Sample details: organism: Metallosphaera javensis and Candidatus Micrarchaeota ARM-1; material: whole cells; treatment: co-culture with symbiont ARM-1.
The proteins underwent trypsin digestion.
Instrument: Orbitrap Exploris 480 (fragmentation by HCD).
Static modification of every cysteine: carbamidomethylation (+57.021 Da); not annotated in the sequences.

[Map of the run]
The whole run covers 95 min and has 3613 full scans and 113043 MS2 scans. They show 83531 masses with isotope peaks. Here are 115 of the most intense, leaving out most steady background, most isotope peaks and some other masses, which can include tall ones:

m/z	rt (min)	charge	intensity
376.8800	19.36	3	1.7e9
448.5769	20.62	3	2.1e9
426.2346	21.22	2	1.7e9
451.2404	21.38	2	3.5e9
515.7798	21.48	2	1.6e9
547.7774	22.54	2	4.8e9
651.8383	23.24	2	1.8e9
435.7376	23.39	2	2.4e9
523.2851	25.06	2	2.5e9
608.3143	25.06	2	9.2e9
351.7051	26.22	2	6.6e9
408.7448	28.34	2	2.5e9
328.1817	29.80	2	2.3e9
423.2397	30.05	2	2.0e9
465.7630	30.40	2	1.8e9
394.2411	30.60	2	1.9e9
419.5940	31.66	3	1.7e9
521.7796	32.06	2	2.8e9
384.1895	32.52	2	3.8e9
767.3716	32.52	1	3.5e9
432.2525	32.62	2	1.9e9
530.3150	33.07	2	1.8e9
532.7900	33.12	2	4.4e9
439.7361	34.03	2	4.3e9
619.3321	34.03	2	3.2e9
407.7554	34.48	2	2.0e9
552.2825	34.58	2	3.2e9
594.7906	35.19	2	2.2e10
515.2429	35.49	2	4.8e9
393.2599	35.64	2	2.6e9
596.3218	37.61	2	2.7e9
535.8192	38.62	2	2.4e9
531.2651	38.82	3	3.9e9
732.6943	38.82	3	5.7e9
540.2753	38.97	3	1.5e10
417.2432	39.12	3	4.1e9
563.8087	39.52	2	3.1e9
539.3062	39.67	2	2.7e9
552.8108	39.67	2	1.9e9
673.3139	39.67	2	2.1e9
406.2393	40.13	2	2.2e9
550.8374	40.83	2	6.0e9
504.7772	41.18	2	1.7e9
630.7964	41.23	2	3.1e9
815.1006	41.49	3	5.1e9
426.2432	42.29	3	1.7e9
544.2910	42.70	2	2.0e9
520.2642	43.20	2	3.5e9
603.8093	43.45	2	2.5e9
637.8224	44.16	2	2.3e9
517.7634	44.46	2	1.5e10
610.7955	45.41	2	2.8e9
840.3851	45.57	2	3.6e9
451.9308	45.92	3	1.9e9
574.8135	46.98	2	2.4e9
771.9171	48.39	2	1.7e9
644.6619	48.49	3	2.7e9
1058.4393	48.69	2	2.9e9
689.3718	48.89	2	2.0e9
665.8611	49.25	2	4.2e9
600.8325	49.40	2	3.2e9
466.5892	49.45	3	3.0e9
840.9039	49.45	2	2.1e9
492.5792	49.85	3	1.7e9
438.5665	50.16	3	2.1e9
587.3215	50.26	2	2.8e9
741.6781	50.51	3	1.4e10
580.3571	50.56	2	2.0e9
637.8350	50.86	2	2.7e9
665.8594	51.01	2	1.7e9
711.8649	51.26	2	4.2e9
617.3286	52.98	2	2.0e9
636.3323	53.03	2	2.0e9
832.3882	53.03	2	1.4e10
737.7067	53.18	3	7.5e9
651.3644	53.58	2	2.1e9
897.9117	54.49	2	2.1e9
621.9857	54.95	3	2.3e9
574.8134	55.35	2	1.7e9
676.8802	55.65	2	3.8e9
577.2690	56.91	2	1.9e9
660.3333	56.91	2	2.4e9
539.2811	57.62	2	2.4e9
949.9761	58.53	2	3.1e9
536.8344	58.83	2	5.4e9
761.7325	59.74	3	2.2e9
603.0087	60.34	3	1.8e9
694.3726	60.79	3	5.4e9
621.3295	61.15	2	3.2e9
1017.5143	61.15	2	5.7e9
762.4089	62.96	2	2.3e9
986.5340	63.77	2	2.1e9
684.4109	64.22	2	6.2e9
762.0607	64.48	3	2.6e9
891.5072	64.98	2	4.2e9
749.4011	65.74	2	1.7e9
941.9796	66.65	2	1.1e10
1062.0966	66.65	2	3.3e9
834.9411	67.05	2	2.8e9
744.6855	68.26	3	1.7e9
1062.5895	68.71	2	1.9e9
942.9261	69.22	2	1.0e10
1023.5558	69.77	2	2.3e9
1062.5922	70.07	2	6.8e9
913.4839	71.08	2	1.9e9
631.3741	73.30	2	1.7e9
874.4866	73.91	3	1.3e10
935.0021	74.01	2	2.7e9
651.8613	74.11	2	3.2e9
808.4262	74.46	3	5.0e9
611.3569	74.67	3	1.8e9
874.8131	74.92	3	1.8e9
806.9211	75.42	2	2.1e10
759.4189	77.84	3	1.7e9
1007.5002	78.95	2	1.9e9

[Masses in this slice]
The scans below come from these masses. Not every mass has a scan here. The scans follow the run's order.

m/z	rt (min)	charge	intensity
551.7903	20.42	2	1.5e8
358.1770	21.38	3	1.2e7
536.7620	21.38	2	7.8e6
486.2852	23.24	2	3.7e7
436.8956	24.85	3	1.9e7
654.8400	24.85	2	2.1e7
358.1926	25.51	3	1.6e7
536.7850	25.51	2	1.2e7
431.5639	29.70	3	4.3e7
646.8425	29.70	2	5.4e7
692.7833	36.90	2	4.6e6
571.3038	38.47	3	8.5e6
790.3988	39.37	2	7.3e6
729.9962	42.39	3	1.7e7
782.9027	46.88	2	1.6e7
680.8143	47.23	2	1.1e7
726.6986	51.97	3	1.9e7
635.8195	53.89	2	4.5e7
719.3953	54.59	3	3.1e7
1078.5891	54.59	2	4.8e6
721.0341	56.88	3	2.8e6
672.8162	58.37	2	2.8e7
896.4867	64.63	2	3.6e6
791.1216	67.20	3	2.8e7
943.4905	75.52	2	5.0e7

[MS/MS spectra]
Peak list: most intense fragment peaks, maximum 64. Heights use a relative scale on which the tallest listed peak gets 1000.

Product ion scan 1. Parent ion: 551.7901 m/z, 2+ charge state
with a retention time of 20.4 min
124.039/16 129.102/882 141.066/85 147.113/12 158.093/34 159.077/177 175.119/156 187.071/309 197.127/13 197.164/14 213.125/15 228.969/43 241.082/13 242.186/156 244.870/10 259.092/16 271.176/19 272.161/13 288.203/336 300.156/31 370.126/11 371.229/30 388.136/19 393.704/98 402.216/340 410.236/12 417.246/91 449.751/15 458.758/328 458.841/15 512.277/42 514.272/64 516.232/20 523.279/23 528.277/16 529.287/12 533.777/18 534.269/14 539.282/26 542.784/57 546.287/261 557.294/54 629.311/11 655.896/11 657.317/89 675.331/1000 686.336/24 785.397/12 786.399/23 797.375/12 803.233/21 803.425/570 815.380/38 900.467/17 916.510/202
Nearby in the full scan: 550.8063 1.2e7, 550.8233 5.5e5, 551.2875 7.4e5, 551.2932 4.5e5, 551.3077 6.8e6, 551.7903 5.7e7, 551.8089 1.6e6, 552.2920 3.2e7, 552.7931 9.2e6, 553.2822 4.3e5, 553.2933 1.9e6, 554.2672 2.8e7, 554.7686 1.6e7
Top candidate: not identified

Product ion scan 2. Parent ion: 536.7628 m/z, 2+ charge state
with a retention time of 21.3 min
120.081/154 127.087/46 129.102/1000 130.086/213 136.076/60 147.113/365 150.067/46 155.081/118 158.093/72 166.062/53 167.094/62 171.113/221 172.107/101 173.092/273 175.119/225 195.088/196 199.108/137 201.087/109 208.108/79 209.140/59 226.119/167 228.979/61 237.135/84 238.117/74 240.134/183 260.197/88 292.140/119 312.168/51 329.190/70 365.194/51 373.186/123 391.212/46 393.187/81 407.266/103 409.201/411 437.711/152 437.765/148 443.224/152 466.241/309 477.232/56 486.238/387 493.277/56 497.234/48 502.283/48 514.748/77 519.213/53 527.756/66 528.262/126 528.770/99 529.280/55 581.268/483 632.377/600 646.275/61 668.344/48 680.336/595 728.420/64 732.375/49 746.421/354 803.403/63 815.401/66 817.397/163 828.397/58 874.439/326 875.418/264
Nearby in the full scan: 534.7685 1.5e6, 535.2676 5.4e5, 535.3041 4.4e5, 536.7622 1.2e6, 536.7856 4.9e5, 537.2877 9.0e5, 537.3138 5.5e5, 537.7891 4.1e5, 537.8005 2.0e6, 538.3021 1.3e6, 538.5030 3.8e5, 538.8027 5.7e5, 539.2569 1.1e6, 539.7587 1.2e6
Top candidate: TPGHVDFSGR
Estimated confidence: 99%
Annotated peaks: 120.081 (imm F), 158.093 (y1-NH3), 171.113 (a2), 175.119 (y1), 199.108 (b2), 238.117 (b3-H2O), 292.140 (int PGH), 365.194 (a4), 391.212 (int PGHV), 393.187 (b4), 409.201 (y7++), 437.711 (y8++), 466.241 (y4), 477.232 (y9-H2O++), 486.238 (y9++), 527.756 (precursor-H2O++), 581.268 (y5), 680.336 (y6), 817.397 (y7)

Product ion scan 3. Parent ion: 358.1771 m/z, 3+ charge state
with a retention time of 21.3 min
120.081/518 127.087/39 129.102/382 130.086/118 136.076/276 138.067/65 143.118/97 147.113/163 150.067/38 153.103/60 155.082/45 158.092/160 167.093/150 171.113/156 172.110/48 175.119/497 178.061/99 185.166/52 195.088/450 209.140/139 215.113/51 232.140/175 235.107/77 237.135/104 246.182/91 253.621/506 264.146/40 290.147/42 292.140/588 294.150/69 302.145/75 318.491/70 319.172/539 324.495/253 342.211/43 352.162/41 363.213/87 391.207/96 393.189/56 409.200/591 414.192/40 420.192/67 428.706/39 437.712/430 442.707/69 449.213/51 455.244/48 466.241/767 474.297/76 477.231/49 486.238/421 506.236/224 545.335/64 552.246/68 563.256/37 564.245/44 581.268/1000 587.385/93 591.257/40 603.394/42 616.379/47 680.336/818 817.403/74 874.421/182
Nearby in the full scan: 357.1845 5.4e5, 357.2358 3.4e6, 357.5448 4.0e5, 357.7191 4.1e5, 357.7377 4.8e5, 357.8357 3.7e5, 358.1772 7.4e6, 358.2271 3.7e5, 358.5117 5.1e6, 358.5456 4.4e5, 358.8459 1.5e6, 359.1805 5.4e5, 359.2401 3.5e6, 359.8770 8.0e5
Same neutral mass as scan 2, in a different charge state and at about the same time. Recurring here: scan 2's y1, y4, y5, y6, y7, y7++, y8++ and y9++.
Top candidate: TPGHVDFSGR
Estimated confidence: 99%
Annotated peaks: 120.081 (imm F), 127.087 (int PG-CO), 155.082 (int PG), 158.092 (y1-NH3), 167.093 (int GH-CO), 171.113 (a2), 175.119 (y1), 195.088 (int GH), 209.140 (int HV-CO), 215.113 (y2-NH3), 232.140 (y2), 235.107 (int FS), 237.135 (int HV), 292.140 (int PGH), 302.145 (y3-NH3), 319.172 (y3), 324.495 (y9+++), 352.162 (int HVD), 391.207 (int PGHV), 393.189 (b4), 409.200 (y7++), 428.706 (y8-H2O++), 437.712 (y8++), 449.213 (y4-NH3), 466.241 (y4), 477.231 (y9-H2O++), 486.238 (y9++), 506.236 (int PGHVD), 563.256 (y5-H2O), 564.245 (y5-NH3), 581.268 (y5), 680.336 (y6), 817.403 (y7), 874.421 (y8)

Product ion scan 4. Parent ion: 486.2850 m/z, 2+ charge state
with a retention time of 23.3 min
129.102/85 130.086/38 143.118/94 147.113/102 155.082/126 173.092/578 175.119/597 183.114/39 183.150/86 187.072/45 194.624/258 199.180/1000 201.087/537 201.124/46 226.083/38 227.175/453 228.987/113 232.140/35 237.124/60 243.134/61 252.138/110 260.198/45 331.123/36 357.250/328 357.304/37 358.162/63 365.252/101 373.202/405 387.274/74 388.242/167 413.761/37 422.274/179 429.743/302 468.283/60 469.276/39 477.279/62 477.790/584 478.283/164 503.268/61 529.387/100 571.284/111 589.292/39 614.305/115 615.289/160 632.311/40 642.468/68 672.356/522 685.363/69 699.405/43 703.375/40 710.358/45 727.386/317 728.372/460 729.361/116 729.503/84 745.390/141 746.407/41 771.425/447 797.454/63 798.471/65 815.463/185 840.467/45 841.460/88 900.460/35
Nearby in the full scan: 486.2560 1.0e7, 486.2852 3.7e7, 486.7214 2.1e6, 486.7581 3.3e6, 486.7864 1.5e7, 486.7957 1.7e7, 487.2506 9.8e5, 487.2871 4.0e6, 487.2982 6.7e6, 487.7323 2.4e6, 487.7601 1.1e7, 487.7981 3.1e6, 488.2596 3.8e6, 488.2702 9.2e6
Top candidate: none found

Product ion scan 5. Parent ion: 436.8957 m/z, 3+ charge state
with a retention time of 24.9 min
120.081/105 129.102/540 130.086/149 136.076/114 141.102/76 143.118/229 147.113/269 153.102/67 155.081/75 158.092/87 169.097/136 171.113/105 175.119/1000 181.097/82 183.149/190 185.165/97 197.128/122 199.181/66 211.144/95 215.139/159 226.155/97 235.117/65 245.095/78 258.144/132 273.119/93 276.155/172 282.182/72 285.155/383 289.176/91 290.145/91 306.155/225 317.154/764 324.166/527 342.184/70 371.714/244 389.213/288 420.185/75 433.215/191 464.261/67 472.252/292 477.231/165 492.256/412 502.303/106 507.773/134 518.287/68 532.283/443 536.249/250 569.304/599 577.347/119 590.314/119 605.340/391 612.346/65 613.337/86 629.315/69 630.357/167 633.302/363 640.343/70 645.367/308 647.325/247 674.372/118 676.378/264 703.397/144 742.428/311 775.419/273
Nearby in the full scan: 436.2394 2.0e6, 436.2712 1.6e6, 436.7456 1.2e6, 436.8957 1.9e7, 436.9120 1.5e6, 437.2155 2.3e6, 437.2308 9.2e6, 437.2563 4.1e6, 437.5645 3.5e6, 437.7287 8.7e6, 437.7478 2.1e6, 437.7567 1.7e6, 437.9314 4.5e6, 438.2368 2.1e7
Top candidate: SVHPAIAPM[+15.9949]VDR
Estimated confidence: 99%
Annotated peaks: 158.092 (y1-NH3), 169.097 (b2-H2O), 175.119 (y1), 273.119 (y2-NH3), 282.182 (int PAI), 285.155 (y5-CH4SO++), 290.145 (y2), 306.155 (b3-H2O), 317.154 (y5++), 324.166 (b3), 389.213 (y3), 464.261 (a5), 472.252 (y4-CH4SO), 492.256 (b5), 536.249 (y4), 569.304 (y5-CH4SO), 577.347 (a6), 605.340 (b6), 633.302 (y5), 640.343 (y6-CH4SO), 676.378 (b7)

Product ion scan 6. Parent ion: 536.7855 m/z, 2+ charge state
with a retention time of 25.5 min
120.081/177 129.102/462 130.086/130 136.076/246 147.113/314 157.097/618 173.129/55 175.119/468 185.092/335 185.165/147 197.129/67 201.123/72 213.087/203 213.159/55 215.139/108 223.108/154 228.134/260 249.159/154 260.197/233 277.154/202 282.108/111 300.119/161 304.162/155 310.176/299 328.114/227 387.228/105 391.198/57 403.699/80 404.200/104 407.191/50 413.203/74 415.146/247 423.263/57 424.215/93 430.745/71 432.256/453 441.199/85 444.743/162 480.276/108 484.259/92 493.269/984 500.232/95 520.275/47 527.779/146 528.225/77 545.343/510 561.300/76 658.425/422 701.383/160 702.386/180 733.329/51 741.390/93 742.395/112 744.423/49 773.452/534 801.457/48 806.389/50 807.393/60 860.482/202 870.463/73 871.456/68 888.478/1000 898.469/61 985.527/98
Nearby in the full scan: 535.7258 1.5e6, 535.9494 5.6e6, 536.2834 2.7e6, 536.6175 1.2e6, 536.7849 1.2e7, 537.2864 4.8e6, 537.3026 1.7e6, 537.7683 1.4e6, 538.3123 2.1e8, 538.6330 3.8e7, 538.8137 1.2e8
Top candidate: SPDDLIKER
Estimated confidence: 99%
Annotated peaks: 157.097 (a2), 175.119 (y1), 185.092 (b2), 213.087 (int PD), 282.108 (b3-H2O), 300.119 (b3), 304.162 (y2), 328.114 (int PDD), 387.228 (y6++), 415.146 (b4), 432.256 (y3), 441.199 (int PDDL), 444.743 (y7++), 484.259 (y8-H2O++), 493.269 (y8++), 500.232 (a5), 527.779 (precursor-H2O++), 528.225 (b5), 545.343 (y4), 658.425 (y5), 773.452 (y6), 870.463 (y7-H2O), 871.456 (y7-NH3), 888.478 (y7), 985.527 (y8)

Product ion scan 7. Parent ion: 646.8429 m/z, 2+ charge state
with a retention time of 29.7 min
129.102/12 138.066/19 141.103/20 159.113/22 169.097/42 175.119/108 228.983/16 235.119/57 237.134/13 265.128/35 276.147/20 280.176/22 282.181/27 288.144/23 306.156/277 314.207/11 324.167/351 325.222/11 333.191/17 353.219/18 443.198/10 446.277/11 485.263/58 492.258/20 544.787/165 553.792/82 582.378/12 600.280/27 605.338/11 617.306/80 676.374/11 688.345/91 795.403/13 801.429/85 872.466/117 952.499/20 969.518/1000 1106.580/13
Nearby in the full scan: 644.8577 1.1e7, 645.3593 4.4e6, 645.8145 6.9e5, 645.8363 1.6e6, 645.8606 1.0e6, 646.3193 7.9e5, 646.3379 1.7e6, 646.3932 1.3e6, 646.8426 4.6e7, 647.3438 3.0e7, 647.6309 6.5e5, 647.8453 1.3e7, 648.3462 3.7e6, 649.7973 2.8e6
Compared with scan 5, the neutral mass is about 15.99 Da lighter. Recurring here: scan 5's b3, b5, b6, b7 and y1. Moved by the same mass: scan 5's y5 to 617.306.
Top candidate: SVHPAIAPMVDR
Estimated confidence: 99%
Annotated peaks: 159.113 (a2), 169.097 (b2-H2O), 175.119 (y1), 235.119 (int HP), 237.134 (int VH), 282.181 (int PAI), 306.156 (b3-H2O), 324.167 (b3), 353.219 (int PAIA), 443.198 (int PMVD), 485.263 (y9++), 492.258 (b5), 544.787 (y10-H2O++), 553.792 (y10++), 600.280 (y5-NH3), 605.338 (b6), 617.306 (y5), 676.374 (b7), 688.345 (y6), 801.429 (y7), 872.466 (y8), 952.499 (y9-NH3), 969.518 (y9), 1106.580 (y10)

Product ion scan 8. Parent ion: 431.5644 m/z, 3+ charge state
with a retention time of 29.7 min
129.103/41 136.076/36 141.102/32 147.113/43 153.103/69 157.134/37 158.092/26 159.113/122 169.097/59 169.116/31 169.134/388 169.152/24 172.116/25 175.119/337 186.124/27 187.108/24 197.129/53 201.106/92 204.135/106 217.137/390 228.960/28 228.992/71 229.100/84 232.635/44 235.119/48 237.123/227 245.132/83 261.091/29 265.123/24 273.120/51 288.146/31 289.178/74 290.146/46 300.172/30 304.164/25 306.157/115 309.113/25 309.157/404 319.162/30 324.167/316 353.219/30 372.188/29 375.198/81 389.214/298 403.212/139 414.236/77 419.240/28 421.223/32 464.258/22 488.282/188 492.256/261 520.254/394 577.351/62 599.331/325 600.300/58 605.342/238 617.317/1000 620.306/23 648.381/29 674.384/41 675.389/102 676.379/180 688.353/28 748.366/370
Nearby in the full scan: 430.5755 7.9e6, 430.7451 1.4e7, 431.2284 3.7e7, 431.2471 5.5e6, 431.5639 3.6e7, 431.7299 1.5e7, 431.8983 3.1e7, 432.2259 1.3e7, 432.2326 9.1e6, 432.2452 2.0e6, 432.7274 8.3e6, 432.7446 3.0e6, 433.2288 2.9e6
The same neutral mass as scan 7, at another charge and at about the same time. Shared peaks include that scan's b3, b5, b6, b7, y1 and y6.
Top candidate: SVHPAIAPMVDR
Estimated confidence: 99%
Annotated peaks: 158.092 (y1-NH3), 159.113 (a2), 169.097 (b2-H2O), 175.119 (y1), 187.108 (b2), 201.106 (int PM-CO), 229.100 (int PM), 235.119 (int HP), 273.120 (y2-NH3), 290.146 (y2), 306.157 (b3-H2O), 309.157 (y5++), 324.167 (b3), 353.219 (int PAIA), 372.188 (y3-NH3), 389.214 (y3), 403.212 (b4-H2O), 419.240 (int HPAI), 421.223 (b4), 492.256 (b5), 520.254 (y4), 605.342 (b6), 648.381 (a7), 676.379 (b7), 688.353 (y6)

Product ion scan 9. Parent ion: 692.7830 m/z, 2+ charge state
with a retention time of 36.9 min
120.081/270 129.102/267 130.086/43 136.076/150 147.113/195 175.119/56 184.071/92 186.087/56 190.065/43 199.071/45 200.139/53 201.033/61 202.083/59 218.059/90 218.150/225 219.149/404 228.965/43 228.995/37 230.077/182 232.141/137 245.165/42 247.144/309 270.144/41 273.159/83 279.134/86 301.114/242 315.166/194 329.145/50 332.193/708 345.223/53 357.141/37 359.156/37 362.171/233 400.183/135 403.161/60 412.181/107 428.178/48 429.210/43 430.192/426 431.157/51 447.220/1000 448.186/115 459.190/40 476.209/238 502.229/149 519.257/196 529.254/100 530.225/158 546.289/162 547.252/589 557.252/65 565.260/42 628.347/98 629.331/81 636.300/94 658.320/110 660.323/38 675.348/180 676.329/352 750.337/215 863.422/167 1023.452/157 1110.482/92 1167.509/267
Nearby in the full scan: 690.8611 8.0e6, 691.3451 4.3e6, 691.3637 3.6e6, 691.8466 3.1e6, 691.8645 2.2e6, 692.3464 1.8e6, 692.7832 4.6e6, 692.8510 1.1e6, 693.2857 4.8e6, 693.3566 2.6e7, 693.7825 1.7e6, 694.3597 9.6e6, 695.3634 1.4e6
Top candidate: GCGSCLNCMLGR
Estimated confidence: 90%
Annotated peaks: 175.119 (y1), 190.065 (a2), 218.059 (b2), 232.141 (y2), 345.223 (y3), 636.300 (y5), 750.337 (y6), 863.422 (y7), 1023.452 (y8), 1110.482 (y9), 1167.509 (y10)

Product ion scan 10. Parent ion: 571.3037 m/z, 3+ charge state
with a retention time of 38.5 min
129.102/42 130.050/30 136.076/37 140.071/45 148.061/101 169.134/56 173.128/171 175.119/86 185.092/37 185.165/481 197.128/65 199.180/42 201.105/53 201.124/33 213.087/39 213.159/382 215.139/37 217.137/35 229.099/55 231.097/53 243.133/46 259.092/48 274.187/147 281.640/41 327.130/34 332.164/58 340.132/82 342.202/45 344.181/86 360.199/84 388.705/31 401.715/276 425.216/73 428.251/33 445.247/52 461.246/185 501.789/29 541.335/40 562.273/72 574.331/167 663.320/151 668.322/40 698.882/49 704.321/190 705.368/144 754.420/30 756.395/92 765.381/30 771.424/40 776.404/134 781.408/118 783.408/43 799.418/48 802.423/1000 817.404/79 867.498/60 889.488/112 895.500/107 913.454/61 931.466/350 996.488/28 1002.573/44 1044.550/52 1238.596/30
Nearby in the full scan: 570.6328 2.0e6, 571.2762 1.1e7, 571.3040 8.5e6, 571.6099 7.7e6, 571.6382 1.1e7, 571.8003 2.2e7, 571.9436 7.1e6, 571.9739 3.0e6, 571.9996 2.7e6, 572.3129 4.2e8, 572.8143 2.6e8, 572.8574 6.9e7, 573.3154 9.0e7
Top candidate: SLDNRPVIIGEEDVR
Estimated confidence: 90%
Annotated peaks: 173.128 (a2), 175.119 (y1), 201.124 (b2), 274.187 (y2), 698.882 (y12++), 704.321 (y6), 756.395 (y13++), 817.404 (y7), 895.500 (b8), 913.454 (y8-NH3)

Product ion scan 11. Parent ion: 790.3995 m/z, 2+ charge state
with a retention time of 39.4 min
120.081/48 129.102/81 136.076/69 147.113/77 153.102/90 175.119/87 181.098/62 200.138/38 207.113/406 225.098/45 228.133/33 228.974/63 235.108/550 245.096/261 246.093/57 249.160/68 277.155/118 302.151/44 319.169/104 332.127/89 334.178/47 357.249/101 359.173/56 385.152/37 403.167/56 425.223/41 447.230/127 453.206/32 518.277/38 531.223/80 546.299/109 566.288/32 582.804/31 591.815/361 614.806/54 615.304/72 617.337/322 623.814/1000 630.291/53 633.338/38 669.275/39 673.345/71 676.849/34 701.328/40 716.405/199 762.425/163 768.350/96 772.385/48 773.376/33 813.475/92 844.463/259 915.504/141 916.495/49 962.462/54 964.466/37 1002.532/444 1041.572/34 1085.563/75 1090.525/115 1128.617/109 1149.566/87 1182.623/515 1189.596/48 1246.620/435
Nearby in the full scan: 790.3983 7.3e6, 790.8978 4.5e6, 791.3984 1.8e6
Top candidate: SFVPM[+15.9949]SAQVAVQSGR
Estimated confidence: 99%
Annotated peaks: 120.081 (imm F), 175.119 (y1), 200.138 (int QV-CO), 207.113 (a2), 228.133 (int QV), 235.108 (b2), 245.096 (int PM[+15.9949]), 319.169 (y3), 332.127 (int PM[+15.9949]S), 334.178 (b3), 403.167 (int PM[+15.9949]SA), 447.230 (y4), 531.223 (int PM[+15.9949]SAQ), 546.299 (y5), 566.288 (y11-H2O++), 591.815 (y12-CH4SO++), 614.806 (y12-H2O++), 615.304 (y12-NH3++), 617.337 (y6), 623.814 (y12++), 630.291 (int PM[+15.9949]SAQV), 673.345 (y13++), 716.405 (y7), 844.463 (y8), 915.504 (y9), 1002.532 (y10), 1085.563 (y11-CH4SO), 1149.566 (y11), 1182.623 (y12-CH4SO), 1246.620 (y12)

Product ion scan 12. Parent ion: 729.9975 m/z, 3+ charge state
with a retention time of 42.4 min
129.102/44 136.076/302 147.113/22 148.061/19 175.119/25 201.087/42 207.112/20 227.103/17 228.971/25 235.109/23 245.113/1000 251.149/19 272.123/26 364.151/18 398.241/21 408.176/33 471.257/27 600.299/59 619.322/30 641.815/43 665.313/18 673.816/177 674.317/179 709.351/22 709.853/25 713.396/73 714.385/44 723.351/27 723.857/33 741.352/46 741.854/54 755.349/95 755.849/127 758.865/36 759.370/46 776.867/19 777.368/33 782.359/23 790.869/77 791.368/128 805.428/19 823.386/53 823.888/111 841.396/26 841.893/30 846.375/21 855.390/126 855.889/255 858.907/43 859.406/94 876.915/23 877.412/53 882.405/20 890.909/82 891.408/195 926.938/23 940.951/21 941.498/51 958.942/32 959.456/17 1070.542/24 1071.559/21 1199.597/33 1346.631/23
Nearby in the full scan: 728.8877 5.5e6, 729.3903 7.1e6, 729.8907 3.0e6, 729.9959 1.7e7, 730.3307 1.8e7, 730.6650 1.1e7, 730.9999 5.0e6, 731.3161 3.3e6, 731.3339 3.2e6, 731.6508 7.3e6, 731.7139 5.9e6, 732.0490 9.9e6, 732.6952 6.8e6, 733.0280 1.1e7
Top candidate: KGIRED[+14.0157]LDEEM[+15.9949]YAEAYPE
Estimated confidence: 45%
Other possibilities: KGIRE[+14.0157]DLDEEM[+15.9949]YAEAYPE, probability 20%; KGIR[+14.0157]EDLDEEM[+15.9949]YAEAYPE, probability 15%; K[+14.0157]GIREDLDEEM[+15.9949]YAEAYPE, probability 5%
Annotated peaks (first sequence): 136.076 (imm Y), 148.061 (y1), 201.087 (int AE), 207.112 (int YA-CO), 227.103 (y2-H2O), 235.109 (int YA), 245.113 (y2), 272.123 (int AEA), 364.151 (int YAE), 408.176 (y3), 471.257 (b8++), 600.299 (b10++), 665.313 (b11-NH3++), 673.816 (b11++), 674.317 (b11++ 13C), 713.396 (b6), 755.349 (b12++), 755.849 (b12++ 13C), 782.359 (b13-NH3++), 790.869 (b13++), 791.368 (b13++ 13C), 846.375 (b14-H2O++), 855.390 (b14++), 855.889 (b14++ 13C), 882.405 (b15-NH3++), 890.909 (b15++), 941.498 (b8), 1070.542 (b9), 1199.597 (b10), 1346.631 (b11)

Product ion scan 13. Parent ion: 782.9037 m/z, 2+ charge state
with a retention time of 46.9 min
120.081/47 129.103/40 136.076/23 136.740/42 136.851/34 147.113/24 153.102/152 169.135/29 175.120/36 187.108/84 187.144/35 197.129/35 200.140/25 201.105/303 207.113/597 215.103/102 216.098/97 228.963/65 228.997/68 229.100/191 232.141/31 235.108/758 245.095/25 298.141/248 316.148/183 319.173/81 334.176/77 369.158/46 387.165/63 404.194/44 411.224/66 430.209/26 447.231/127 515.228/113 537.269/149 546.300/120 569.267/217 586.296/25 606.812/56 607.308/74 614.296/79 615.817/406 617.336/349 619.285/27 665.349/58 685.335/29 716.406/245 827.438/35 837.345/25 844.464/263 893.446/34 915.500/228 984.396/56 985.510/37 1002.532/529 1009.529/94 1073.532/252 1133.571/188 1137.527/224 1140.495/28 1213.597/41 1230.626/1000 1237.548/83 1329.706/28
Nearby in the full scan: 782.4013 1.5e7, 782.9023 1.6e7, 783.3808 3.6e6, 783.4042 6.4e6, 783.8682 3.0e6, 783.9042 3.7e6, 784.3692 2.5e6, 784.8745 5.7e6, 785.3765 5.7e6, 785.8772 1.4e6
Top candidate: SFVPMSAQVAVQSGR at M+1
Estimated confidence: 99%
Annotated peaks: 120.081 (imm F), 169.135 (int VP-CO), 175.120 (y1), 197.129 (int VP), 201.105 (int PM-CO), 207.113 (a2), 216.098 (int QS), 229.100 (int PM), 232.141 (y2), 235.108 (b2), 319.173 (y3), 334.176 (b3), 430.209 (y4-NH3), 447.231 (y4), 515.228 (int PMSAQ), 546.300 (y5), 606.812 (y12-H2O++), 607.308 (y12-NH3++), 614.296 (int PMSAQV), 615.817 (y12++), 617.336 (y6), 665.349 (y13++), 716.406 (y7), 827.438 (y8-NH3), 844.464 (y8), 915.500 (y9), 985.510 (y10-NH3), 1002.532 (y10), 1133.571 (y11), 1213.597 (y12-NH3), 1230.626 (y12), 1329.706 (y13)

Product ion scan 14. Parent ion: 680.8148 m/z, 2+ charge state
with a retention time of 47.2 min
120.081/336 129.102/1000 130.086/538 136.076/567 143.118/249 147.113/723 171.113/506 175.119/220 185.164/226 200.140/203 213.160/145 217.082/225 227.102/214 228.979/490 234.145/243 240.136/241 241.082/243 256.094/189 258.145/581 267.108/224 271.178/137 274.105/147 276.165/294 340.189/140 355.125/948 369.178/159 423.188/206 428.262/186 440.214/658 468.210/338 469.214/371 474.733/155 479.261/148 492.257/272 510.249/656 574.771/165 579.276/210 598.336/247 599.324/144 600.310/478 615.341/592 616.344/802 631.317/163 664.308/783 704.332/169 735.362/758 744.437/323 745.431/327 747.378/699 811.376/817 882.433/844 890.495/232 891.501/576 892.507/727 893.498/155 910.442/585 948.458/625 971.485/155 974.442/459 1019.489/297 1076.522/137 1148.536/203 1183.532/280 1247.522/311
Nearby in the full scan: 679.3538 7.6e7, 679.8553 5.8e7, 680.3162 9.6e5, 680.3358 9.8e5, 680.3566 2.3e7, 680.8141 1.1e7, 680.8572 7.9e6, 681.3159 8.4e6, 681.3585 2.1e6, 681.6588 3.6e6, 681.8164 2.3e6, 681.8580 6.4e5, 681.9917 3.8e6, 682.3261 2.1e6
Top candidate: IGSEYFGDLM[+15.9949]GR
Estimated confidence: 99%
Annotated peaks: 120.081 (imm F), 136.076 (imm Y), 143.118 (a2), 171.113 (b2), 175.119 (y1), 240.136 (b3-H2O), 256.094 (int GSE-H2O), 258.145 (b3), 274.105 (int GSE), 369.178 (b4-H2O), 428.262 (y4-CH4SO), 492.257 (y4), 600.310 (y6-CH4SO), 664.308 (y6), 747.378 (y7-CH4SO), 811.376 (y7), 910.442 (y8-CH4SO), 974.442 (y8), 1183.532 (y11-CH4SO), 1247.522 (y11)

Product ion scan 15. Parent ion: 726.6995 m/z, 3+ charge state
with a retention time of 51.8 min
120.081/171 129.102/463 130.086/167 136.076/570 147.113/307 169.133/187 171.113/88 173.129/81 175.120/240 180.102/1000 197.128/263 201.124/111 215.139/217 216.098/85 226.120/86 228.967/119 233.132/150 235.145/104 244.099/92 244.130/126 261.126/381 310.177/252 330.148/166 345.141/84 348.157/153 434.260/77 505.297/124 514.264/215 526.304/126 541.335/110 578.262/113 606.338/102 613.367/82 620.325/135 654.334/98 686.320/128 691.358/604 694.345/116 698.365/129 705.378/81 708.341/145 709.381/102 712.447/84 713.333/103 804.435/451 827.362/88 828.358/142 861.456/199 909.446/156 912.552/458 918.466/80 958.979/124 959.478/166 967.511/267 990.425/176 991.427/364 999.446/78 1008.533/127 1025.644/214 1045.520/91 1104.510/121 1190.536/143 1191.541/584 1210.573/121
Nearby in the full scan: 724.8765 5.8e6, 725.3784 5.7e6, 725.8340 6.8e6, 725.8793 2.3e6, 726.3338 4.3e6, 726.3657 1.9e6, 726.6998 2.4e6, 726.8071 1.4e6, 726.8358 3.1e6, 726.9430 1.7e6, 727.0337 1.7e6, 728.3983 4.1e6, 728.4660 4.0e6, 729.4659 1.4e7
Top candidate: YREEIIGTTM[+15.9949]YIADASSIK at M+1
Estimated confidence: 99%
Annotated peaks: 129.102 (y1-H2O), 130.086 (y1-NH3), 136.076 (imm Y), 147.113 (y1), 345.141 (int ADAS), 434.260 (y4), 505.297 (y5), 578.262 (b4), 620.325 (y6), 691.358 (y7), 804.435 (b6), 861.456 (b7), 967.511 (y9), 1045.520 (b9-H2O), 1210.573 (b10)

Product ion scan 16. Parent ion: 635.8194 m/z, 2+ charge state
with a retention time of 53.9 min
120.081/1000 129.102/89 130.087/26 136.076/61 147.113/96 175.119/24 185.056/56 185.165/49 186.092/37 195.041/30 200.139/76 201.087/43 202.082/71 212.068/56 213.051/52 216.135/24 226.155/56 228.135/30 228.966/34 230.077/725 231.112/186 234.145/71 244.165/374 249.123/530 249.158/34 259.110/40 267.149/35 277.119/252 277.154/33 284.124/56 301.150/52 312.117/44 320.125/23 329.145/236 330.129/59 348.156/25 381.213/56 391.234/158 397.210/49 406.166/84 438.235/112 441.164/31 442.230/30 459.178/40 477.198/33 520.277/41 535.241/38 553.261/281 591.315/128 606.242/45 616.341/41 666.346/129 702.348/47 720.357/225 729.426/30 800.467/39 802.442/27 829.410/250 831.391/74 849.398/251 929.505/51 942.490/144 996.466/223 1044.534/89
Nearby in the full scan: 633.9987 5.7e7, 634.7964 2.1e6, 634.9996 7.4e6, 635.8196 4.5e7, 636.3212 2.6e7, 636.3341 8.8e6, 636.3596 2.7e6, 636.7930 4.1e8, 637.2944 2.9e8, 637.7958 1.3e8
Top candidate: DNVIYIN[+0.9840]GFSK
Estimated confidence: 99%
Annotated peaks: 120.081 (imm F), 129.102 (y1-H2O), 130.087 (y1-NH3), 136.076 (imm Y), 147.113 (y1), 202.082 (a2), 212.068 (b2-H2O), 213.051 (b2-NH3), 216.135 (y2-H2O), 230.077 (b2), 234.145 (y2), 249.158 (int IY-CO), 277.154 (int IY), 301.150 (a3), 312.117 (b3-NH3), 320.125 (int N[+0.9840]GF), 329.145 (b3), 381.213 (y3), 438.235 (y4), 442.230 (b4), 553.261 (y5), 666.346 (y6), 829.410 (y7), 942.490 (y8)

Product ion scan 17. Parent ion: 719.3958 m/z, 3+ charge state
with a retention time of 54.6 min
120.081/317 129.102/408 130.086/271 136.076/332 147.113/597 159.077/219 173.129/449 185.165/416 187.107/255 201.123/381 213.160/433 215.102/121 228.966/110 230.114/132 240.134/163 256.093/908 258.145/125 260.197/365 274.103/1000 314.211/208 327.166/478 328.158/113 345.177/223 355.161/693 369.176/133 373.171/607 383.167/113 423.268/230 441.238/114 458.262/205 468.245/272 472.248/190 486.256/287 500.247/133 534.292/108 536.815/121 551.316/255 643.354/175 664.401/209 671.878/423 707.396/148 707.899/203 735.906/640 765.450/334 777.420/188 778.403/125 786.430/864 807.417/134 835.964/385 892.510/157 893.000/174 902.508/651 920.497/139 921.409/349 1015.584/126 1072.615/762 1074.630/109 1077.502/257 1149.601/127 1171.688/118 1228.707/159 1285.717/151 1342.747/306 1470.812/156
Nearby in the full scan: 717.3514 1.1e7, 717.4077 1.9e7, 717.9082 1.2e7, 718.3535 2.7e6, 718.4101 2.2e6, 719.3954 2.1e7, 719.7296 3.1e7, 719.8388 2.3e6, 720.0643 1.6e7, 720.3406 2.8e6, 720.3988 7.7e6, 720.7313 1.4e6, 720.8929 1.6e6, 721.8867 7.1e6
Top candidate: GDTVLVTGAGGGVGIHTIQYLK
Estimated confidence: 99%
Annotated peaks: 129.102 (y1-H2O), 130.086 (y1-NH3), 136.076 (imm Y), 147.113 (y1), 159.077 (int TG), 173.129 (int TV-CO), 185.165 (int VL-CO), 201.123 (int TV), 213.160 (int VL), 230.114 (int TGA), 240.134 (int VTG-H2O), 256.093 (b3-H2O), 258.145 (int VTG), 260.197 (y2), 274.103 (b3), 345.177 (a4), 355.161 (b4-H2O), 373.171 (b4), 458.262 (a5), 468.245 (b5-H2O), 486.256 (b5), 534.292 (y4-NH3), 536.815 (y9++), 551.316 (y4), 664.401 (y5), 671.878 (y13++), 707.396 (y14++), 707.899 (y14++ 13C), 735.906 (y15++), 765.450 (y6), 777.420 (y16-H2O++), 786.430 (y16++), 835.964 (y17++), 892.510 (y18++), 902.508 (y7), 1015.584 (y8), 1072.615 (y9), 1171.688 (y10), 1228.707 (y11), 1285.717 (y12), 1342.747 (y13), 1470.812 (y15)

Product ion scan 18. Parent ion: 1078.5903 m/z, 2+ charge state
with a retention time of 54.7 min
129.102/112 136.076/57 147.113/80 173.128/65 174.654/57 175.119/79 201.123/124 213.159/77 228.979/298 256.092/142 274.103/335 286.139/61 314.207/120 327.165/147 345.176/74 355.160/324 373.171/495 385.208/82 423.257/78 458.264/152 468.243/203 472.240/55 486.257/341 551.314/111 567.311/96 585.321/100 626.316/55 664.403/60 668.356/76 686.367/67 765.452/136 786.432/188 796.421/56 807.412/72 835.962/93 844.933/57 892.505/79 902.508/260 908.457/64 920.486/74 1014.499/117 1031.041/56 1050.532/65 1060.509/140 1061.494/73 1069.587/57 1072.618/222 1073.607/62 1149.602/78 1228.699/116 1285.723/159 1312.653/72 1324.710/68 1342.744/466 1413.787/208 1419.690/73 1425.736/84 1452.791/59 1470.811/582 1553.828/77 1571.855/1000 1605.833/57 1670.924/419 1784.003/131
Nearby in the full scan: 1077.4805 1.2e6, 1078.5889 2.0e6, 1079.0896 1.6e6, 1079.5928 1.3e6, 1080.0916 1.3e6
Same neutral mass as scan 17, in a different charge state and at about the same time. Shared peaks include scan 17's y9, y11, y12, y13, y15, y16++, y17++ and y18++.
Top candidate: GDTVLVTGAGGGVGIHTIQYLK
Estimated confidence: 99%
Annotated peaks: 129.102 (y1-H2O), 136.076 (imm Y), 147.113 (y1), 173.128 (int TV-CO), 201.123 (int TV), 213.159 (int VL), 256.092 (b3-H2O), 274.103 (b3), 314.207 (int TVL), 345.176 (a4), 355.160 (b4-H2O), 373.171 (b4), 423.257 (y3), 468.243 (b5-H2O), 486.257 (b5), 551.314 (y4), 567.311 (b6-H2O), 585.321 (b6), 664.403 (y5), 668.356 (b7-H2O), 686.367 (b7), 765.452 (y6), 786.432 (y16++), 796.421 (b9-H2O), 835.962 (y17++), 892.505 (y18++), 902.508 (y7), 1069.587 (precursor-H2O++), 1072.618 (y9), 1228.699 (y11), 1285.723 (y12), 1342.744 (y13), 1413.787 (y14), 1452.791 (y15-H2O), 1470.811 (y15), 1553.828 (y16-H2O), 1571.855 (y16), 1605.833 (b18), 1670.924 (y17), 1784.003 (y18)

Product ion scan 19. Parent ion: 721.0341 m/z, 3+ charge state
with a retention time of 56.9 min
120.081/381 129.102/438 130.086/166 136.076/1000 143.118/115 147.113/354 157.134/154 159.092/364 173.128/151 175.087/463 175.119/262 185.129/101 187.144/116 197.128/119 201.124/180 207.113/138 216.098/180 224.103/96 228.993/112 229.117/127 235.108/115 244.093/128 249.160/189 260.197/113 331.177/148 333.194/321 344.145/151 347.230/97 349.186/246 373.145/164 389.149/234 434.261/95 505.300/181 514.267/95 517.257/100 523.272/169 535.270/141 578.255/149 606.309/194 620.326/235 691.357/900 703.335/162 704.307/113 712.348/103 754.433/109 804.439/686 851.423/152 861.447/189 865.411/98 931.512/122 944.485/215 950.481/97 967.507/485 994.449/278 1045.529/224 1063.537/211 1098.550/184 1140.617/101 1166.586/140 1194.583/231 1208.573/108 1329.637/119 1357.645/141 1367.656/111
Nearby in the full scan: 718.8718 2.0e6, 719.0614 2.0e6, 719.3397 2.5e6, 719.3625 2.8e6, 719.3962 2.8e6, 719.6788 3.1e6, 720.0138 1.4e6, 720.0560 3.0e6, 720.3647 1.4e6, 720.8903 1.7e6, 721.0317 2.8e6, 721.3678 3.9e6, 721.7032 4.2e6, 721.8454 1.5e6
Top candidate: YREEIIGTTMYIADASSIK
Estimated confidence: 99%
Annotated peaks: 129.102 (y1-H2O), 130.086 (y1-NH3), 136.076 (imm Y), 147.113 (y1), 157.134 (int IA-CO), 173.128 (int SI-CO), 185.129 (int IA), 201.124 (int SI), 260.197 (y2), 347.230 (y3), 434.261 (y4), 505.300 (y5), 523.272 (b9-H2O++), 578.255 (b4), 620.326 (y6), 691.357 (y7), 861.447 (b7), 944.485 (b8-H2O), 950.481 (y9-NH3), 967.507 (y9), 1045.529 (b9-H2O), 1063.537 (b9), 1098.550 (y10), 1166.586 (a10), 1194.583 (b10), 1357.645 (b11)

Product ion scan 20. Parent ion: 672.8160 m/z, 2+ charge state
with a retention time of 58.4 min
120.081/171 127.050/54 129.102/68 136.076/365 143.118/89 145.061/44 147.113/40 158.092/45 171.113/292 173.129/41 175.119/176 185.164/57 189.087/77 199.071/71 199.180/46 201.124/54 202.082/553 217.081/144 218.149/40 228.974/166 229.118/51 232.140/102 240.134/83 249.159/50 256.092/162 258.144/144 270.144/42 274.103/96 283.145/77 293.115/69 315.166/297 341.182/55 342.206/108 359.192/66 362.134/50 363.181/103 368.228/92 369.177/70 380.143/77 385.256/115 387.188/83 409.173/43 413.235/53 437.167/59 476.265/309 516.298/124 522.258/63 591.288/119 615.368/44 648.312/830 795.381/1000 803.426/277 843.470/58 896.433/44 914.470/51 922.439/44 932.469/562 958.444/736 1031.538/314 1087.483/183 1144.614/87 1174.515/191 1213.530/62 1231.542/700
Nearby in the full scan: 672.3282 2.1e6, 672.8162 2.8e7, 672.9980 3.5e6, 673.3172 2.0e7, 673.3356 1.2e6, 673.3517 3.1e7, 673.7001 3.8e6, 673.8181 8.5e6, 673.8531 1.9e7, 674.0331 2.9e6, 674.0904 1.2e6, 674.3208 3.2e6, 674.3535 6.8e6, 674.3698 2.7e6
Compared with scan 14, the neutral mass is about 16.00 Da lighter. Shared peaks include that scan's b2, b3 and y1. Shifted by that mass: scan 14's y4 to 476.265, y6 to 648.312, y7 to 795.381, y8 to 958.444, y11 to 1231.542.
Top candidate: IGSEYFGDLMGR
Estimated confidence: 99%
Annotated peaks: 120.081 (imm F), 127.050 (int GS-H2O), 136.076 (imm Y), 143.118 (a2), 145.061 (int GS), 158.092 (y1-NH3), 171.113 (b2), 175.119 (y1), 189.087 (int SE-CO), 199.071 (int SE-H2O), 201.124 (int DL-CO), 217.081 (int SE), 229.118 (int DL), 232.140 (y2), 240.134 (b3-H2O), 256.092 (int GSE-H2O), 258.144 (b3), 274.103 (int GSE), 293.115 (int EY), 359.192 (a4), 362.134 (int SEY-H2O), 363.181 (y3), 369.177 (b4-H2O), 380.143 (int SEY), 387.188 (b4), 437.167 (int GSEY), 476.265 (y4), 591.288 (y5), 648.312 (y6), 795.381 (y7), 958.444 (y8), 1087.483 (y9), 1174.515 (y10), 1213.530 (y11-H2O), 1231.542 (y11)

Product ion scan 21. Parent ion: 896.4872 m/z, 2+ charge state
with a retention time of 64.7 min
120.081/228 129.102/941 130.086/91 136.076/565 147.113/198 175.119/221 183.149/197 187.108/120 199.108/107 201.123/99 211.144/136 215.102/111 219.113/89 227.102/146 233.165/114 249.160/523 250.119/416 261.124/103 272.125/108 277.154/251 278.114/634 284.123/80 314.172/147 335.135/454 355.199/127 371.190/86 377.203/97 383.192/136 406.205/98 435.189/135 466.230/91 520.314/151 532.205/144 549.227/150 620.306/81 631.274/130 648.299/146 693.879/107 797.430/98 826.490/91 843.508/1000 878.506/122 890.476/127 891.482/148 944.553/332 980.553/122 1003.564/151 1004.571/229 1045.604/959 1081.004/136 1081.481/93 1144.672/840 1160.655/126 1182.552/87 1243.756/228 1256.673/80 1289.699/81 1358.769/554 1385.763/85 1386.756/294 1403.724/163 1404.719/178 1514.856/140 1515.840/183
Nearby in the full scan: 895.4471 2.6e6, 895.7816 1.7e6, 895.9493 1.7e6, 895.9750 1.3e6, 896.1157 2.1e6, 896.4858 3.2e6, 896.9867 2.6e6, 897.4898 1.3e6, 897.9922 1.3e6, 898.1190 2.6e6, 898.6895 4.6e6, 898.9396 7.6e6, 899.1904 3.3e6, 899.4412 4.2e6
Top candidate: NYGVDVVTTPPIVVYR
Estimated confidence: 99%
Annotated peaks: 136.076 (imm Y), 175.119 (y1), 183.149 (int PI-CO), 187.108 (int VD-CO), 199.108 (int TP), 201.123 (int VT), 211.144 (int PI), 215.102 (int VD), 250.119 (a2), 272.125 (int GVD), 278.114 (b2), 314.172 (int VDV), 335.135 (b3), 371.190 (int GVDV), 435.189 (int YGVD), 532.205 (b5-NH3), 549.227 (b5), 620.306 (a6), 631.274 (b6-NH3), 648.299 (b6), 826.490 (y7-NH3), 843.508 (y7), 944.553 (y8), 1045.604 (y9), 1144.672 (y10), 1358.769 (y12), 1514.856 (y14)

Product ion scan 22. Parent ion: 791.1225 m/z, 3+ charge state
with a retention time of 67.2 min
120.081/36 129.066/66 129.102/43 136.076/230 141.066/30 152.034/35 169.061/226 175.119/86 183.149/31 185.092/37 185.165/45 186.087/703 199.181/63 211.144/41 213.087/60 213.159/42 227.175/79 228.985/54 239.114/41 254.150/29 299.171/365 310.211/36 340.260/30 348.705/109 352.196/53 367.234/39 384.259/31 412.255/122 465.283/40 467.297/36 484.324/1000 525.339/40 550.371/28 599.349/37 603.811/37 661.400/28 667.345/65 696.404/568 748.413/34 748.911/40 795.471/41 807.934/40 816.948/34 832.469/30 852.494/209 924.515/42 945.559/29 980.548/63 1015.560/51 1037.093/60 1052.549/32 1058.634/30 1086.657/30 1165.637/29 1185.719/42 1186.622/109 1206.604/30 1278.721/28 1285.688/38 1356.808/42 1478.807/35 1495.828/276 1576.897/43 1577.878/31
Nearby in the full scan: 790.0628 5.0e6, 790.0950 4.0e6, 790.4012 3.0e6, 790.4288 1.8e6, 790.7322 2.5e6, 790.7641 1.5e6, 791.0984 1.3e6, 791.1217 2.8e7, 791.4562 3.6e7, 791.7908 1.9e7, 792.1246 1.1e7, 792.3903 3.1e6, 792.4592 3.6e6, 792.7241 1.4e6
Top candidate: GQILIITHPLVGNYGVPN[+0.9840]PIVR
Estimated confidence: 99%
Annotated peaks: 136.076 (imm Y), 169.061 (b2-NH3), 175.119 (y1), 183.149 (int PL-CO), 185.092 (int PN[+0.9840]-CO), 185.165 (int LV-CO), 186.087 (b2), 199.181 (int IL-CO), 211.144 (int PL), 213.087 (int PN[+0.9840]), 213.159 (int LV), 227.175 (int IL), 239.114 (int TH), 254.150 (int GVP), 299.171 (b3), 310.211 (int PLV), 340.260 (int ILI), 348.705 (y6++), 352.196 (int ITH), 367.234 (int PLVG), 384.259 (a4), 412.255 (b4), 465.283 (int IITH), 467.297 (y4-NH3), 484.324 (y4), 525.339 (b5), 599.349 (y5), 696.404 (y6), 748.413 (y14++), 748.911 (y14++ 13C), 795.471 (y7), 816.948 (y15++), 852.494 (y8), 980.548 (y18++), 1015.560 (y9), 1037.093 (y19++), 1086.657 (b10), 1186.622 (y11), 1285.688 (y12), 1356.808 (b13), 1478.807 (y14-NH3), 1495.828 (y14), 1576.897 (b15)

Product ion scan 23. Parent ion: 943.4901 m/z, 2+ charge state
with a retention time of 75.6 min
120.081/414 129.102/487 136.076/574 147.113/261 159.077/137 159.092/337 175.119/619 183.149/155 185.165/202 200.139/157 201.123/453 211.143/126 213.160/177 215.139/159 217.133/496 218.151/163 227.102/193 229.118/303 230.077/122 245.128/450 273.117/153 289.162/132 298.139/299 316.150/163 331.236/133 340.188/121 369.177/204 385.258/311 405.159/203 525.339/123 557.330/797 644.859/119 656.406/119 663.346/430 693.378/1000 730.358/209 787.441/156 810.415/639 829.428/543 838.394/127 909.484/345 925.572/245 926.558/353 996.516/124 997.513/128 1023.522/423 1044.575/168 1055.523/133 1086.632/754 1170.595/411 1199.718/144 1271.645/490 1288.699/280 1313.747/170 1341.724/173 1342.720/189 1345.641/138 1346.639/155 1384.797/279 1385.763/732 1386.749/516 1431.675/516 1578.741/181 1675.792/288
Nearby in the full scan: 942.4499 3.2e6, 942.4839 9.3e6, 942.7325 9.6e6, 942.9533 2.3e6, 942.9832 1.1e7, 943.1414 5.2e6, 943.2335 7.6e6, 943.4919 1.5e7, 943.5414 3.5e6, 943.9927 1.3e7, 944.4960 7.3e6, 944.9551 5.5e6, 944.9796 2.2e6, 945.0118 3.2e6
Top candidate: DLSANPPFGSIMVPELAK
Estimated confidence: 99%
Annotated peaks: 120.081 (imm F), 129.102 (y1-H2O), 147.113 (y1), 200.139 (y2-H2O), 201.123 (a2), 218.151 (y2), 229.118 (b2), 273.117 (int SAN), 298.139 (b3-H2O), 316.150 (b3), 331.236 (y3), 340.188 (int PEL), 369.177 (b4-H2O), 557.330 (y5), 644.859 (y12++), 656.406 (y6), 693.378 (y13++), 787.441 (y7), 829.428 (y16++), 1044.575 (y10), 1288.699 (y12), 1385.763 (y13)

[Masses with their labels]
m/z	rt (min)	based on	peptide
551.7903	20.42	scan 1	unlabelled
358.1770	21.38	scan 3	TPGHVDFSGR
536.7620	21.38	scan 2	TPGHVDFSGR
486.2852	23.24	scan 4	unlabelled
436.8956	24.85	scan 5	SVHPAIAPM[+15.9949]VDR
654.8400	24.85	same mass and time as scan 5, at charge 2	SVHPAIAPM[+15.9949]VDR
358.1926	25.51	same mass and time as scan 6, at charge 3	SPDDLIKER
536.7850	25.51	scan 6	SPDDLIKER
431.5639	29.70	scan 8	SVHPAIAPMVDR
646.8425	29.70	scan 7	SVHPAIAPMVDR
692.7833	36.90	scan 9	GCGSCLNCMLGR
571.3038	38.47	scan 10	SLDNRPVIIGEEDVR
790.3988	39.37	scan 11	SFVPM[+15.9949]SAQVAVQSGR
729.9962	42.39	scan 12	KGIRED[+14.0157]LDEEM[+15.9949]YAEAYPE (site uncertain)
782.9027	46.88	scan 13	SFVPMSAQVAVQSGR at M+1
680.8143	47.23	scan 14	IGSEYFGDLM[+15.9949]GR
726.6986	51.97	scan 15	YREEIIGTTM[+15.9949]YIADASSIK at M+1
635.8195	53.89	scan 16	DNVIYIN[+0.9840]GFSK
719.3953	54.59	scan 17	GDTVLVTGAGGGVGIHTIQYLK
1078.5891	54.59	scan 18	GDTVLVTGAGGGVGIHTIQYLK
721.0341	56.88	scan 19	YREEIIGTTMYIADASSIK
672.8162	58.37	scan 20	IGSEYFGDLMGR
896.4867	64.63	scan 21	NYGVDVVTTPPIVVYR
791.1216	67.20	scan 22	GQILIITHPLVGNYGVPN[+0.9840]PIVR
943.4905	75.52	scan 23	DLSANPPFGSIMVPELAK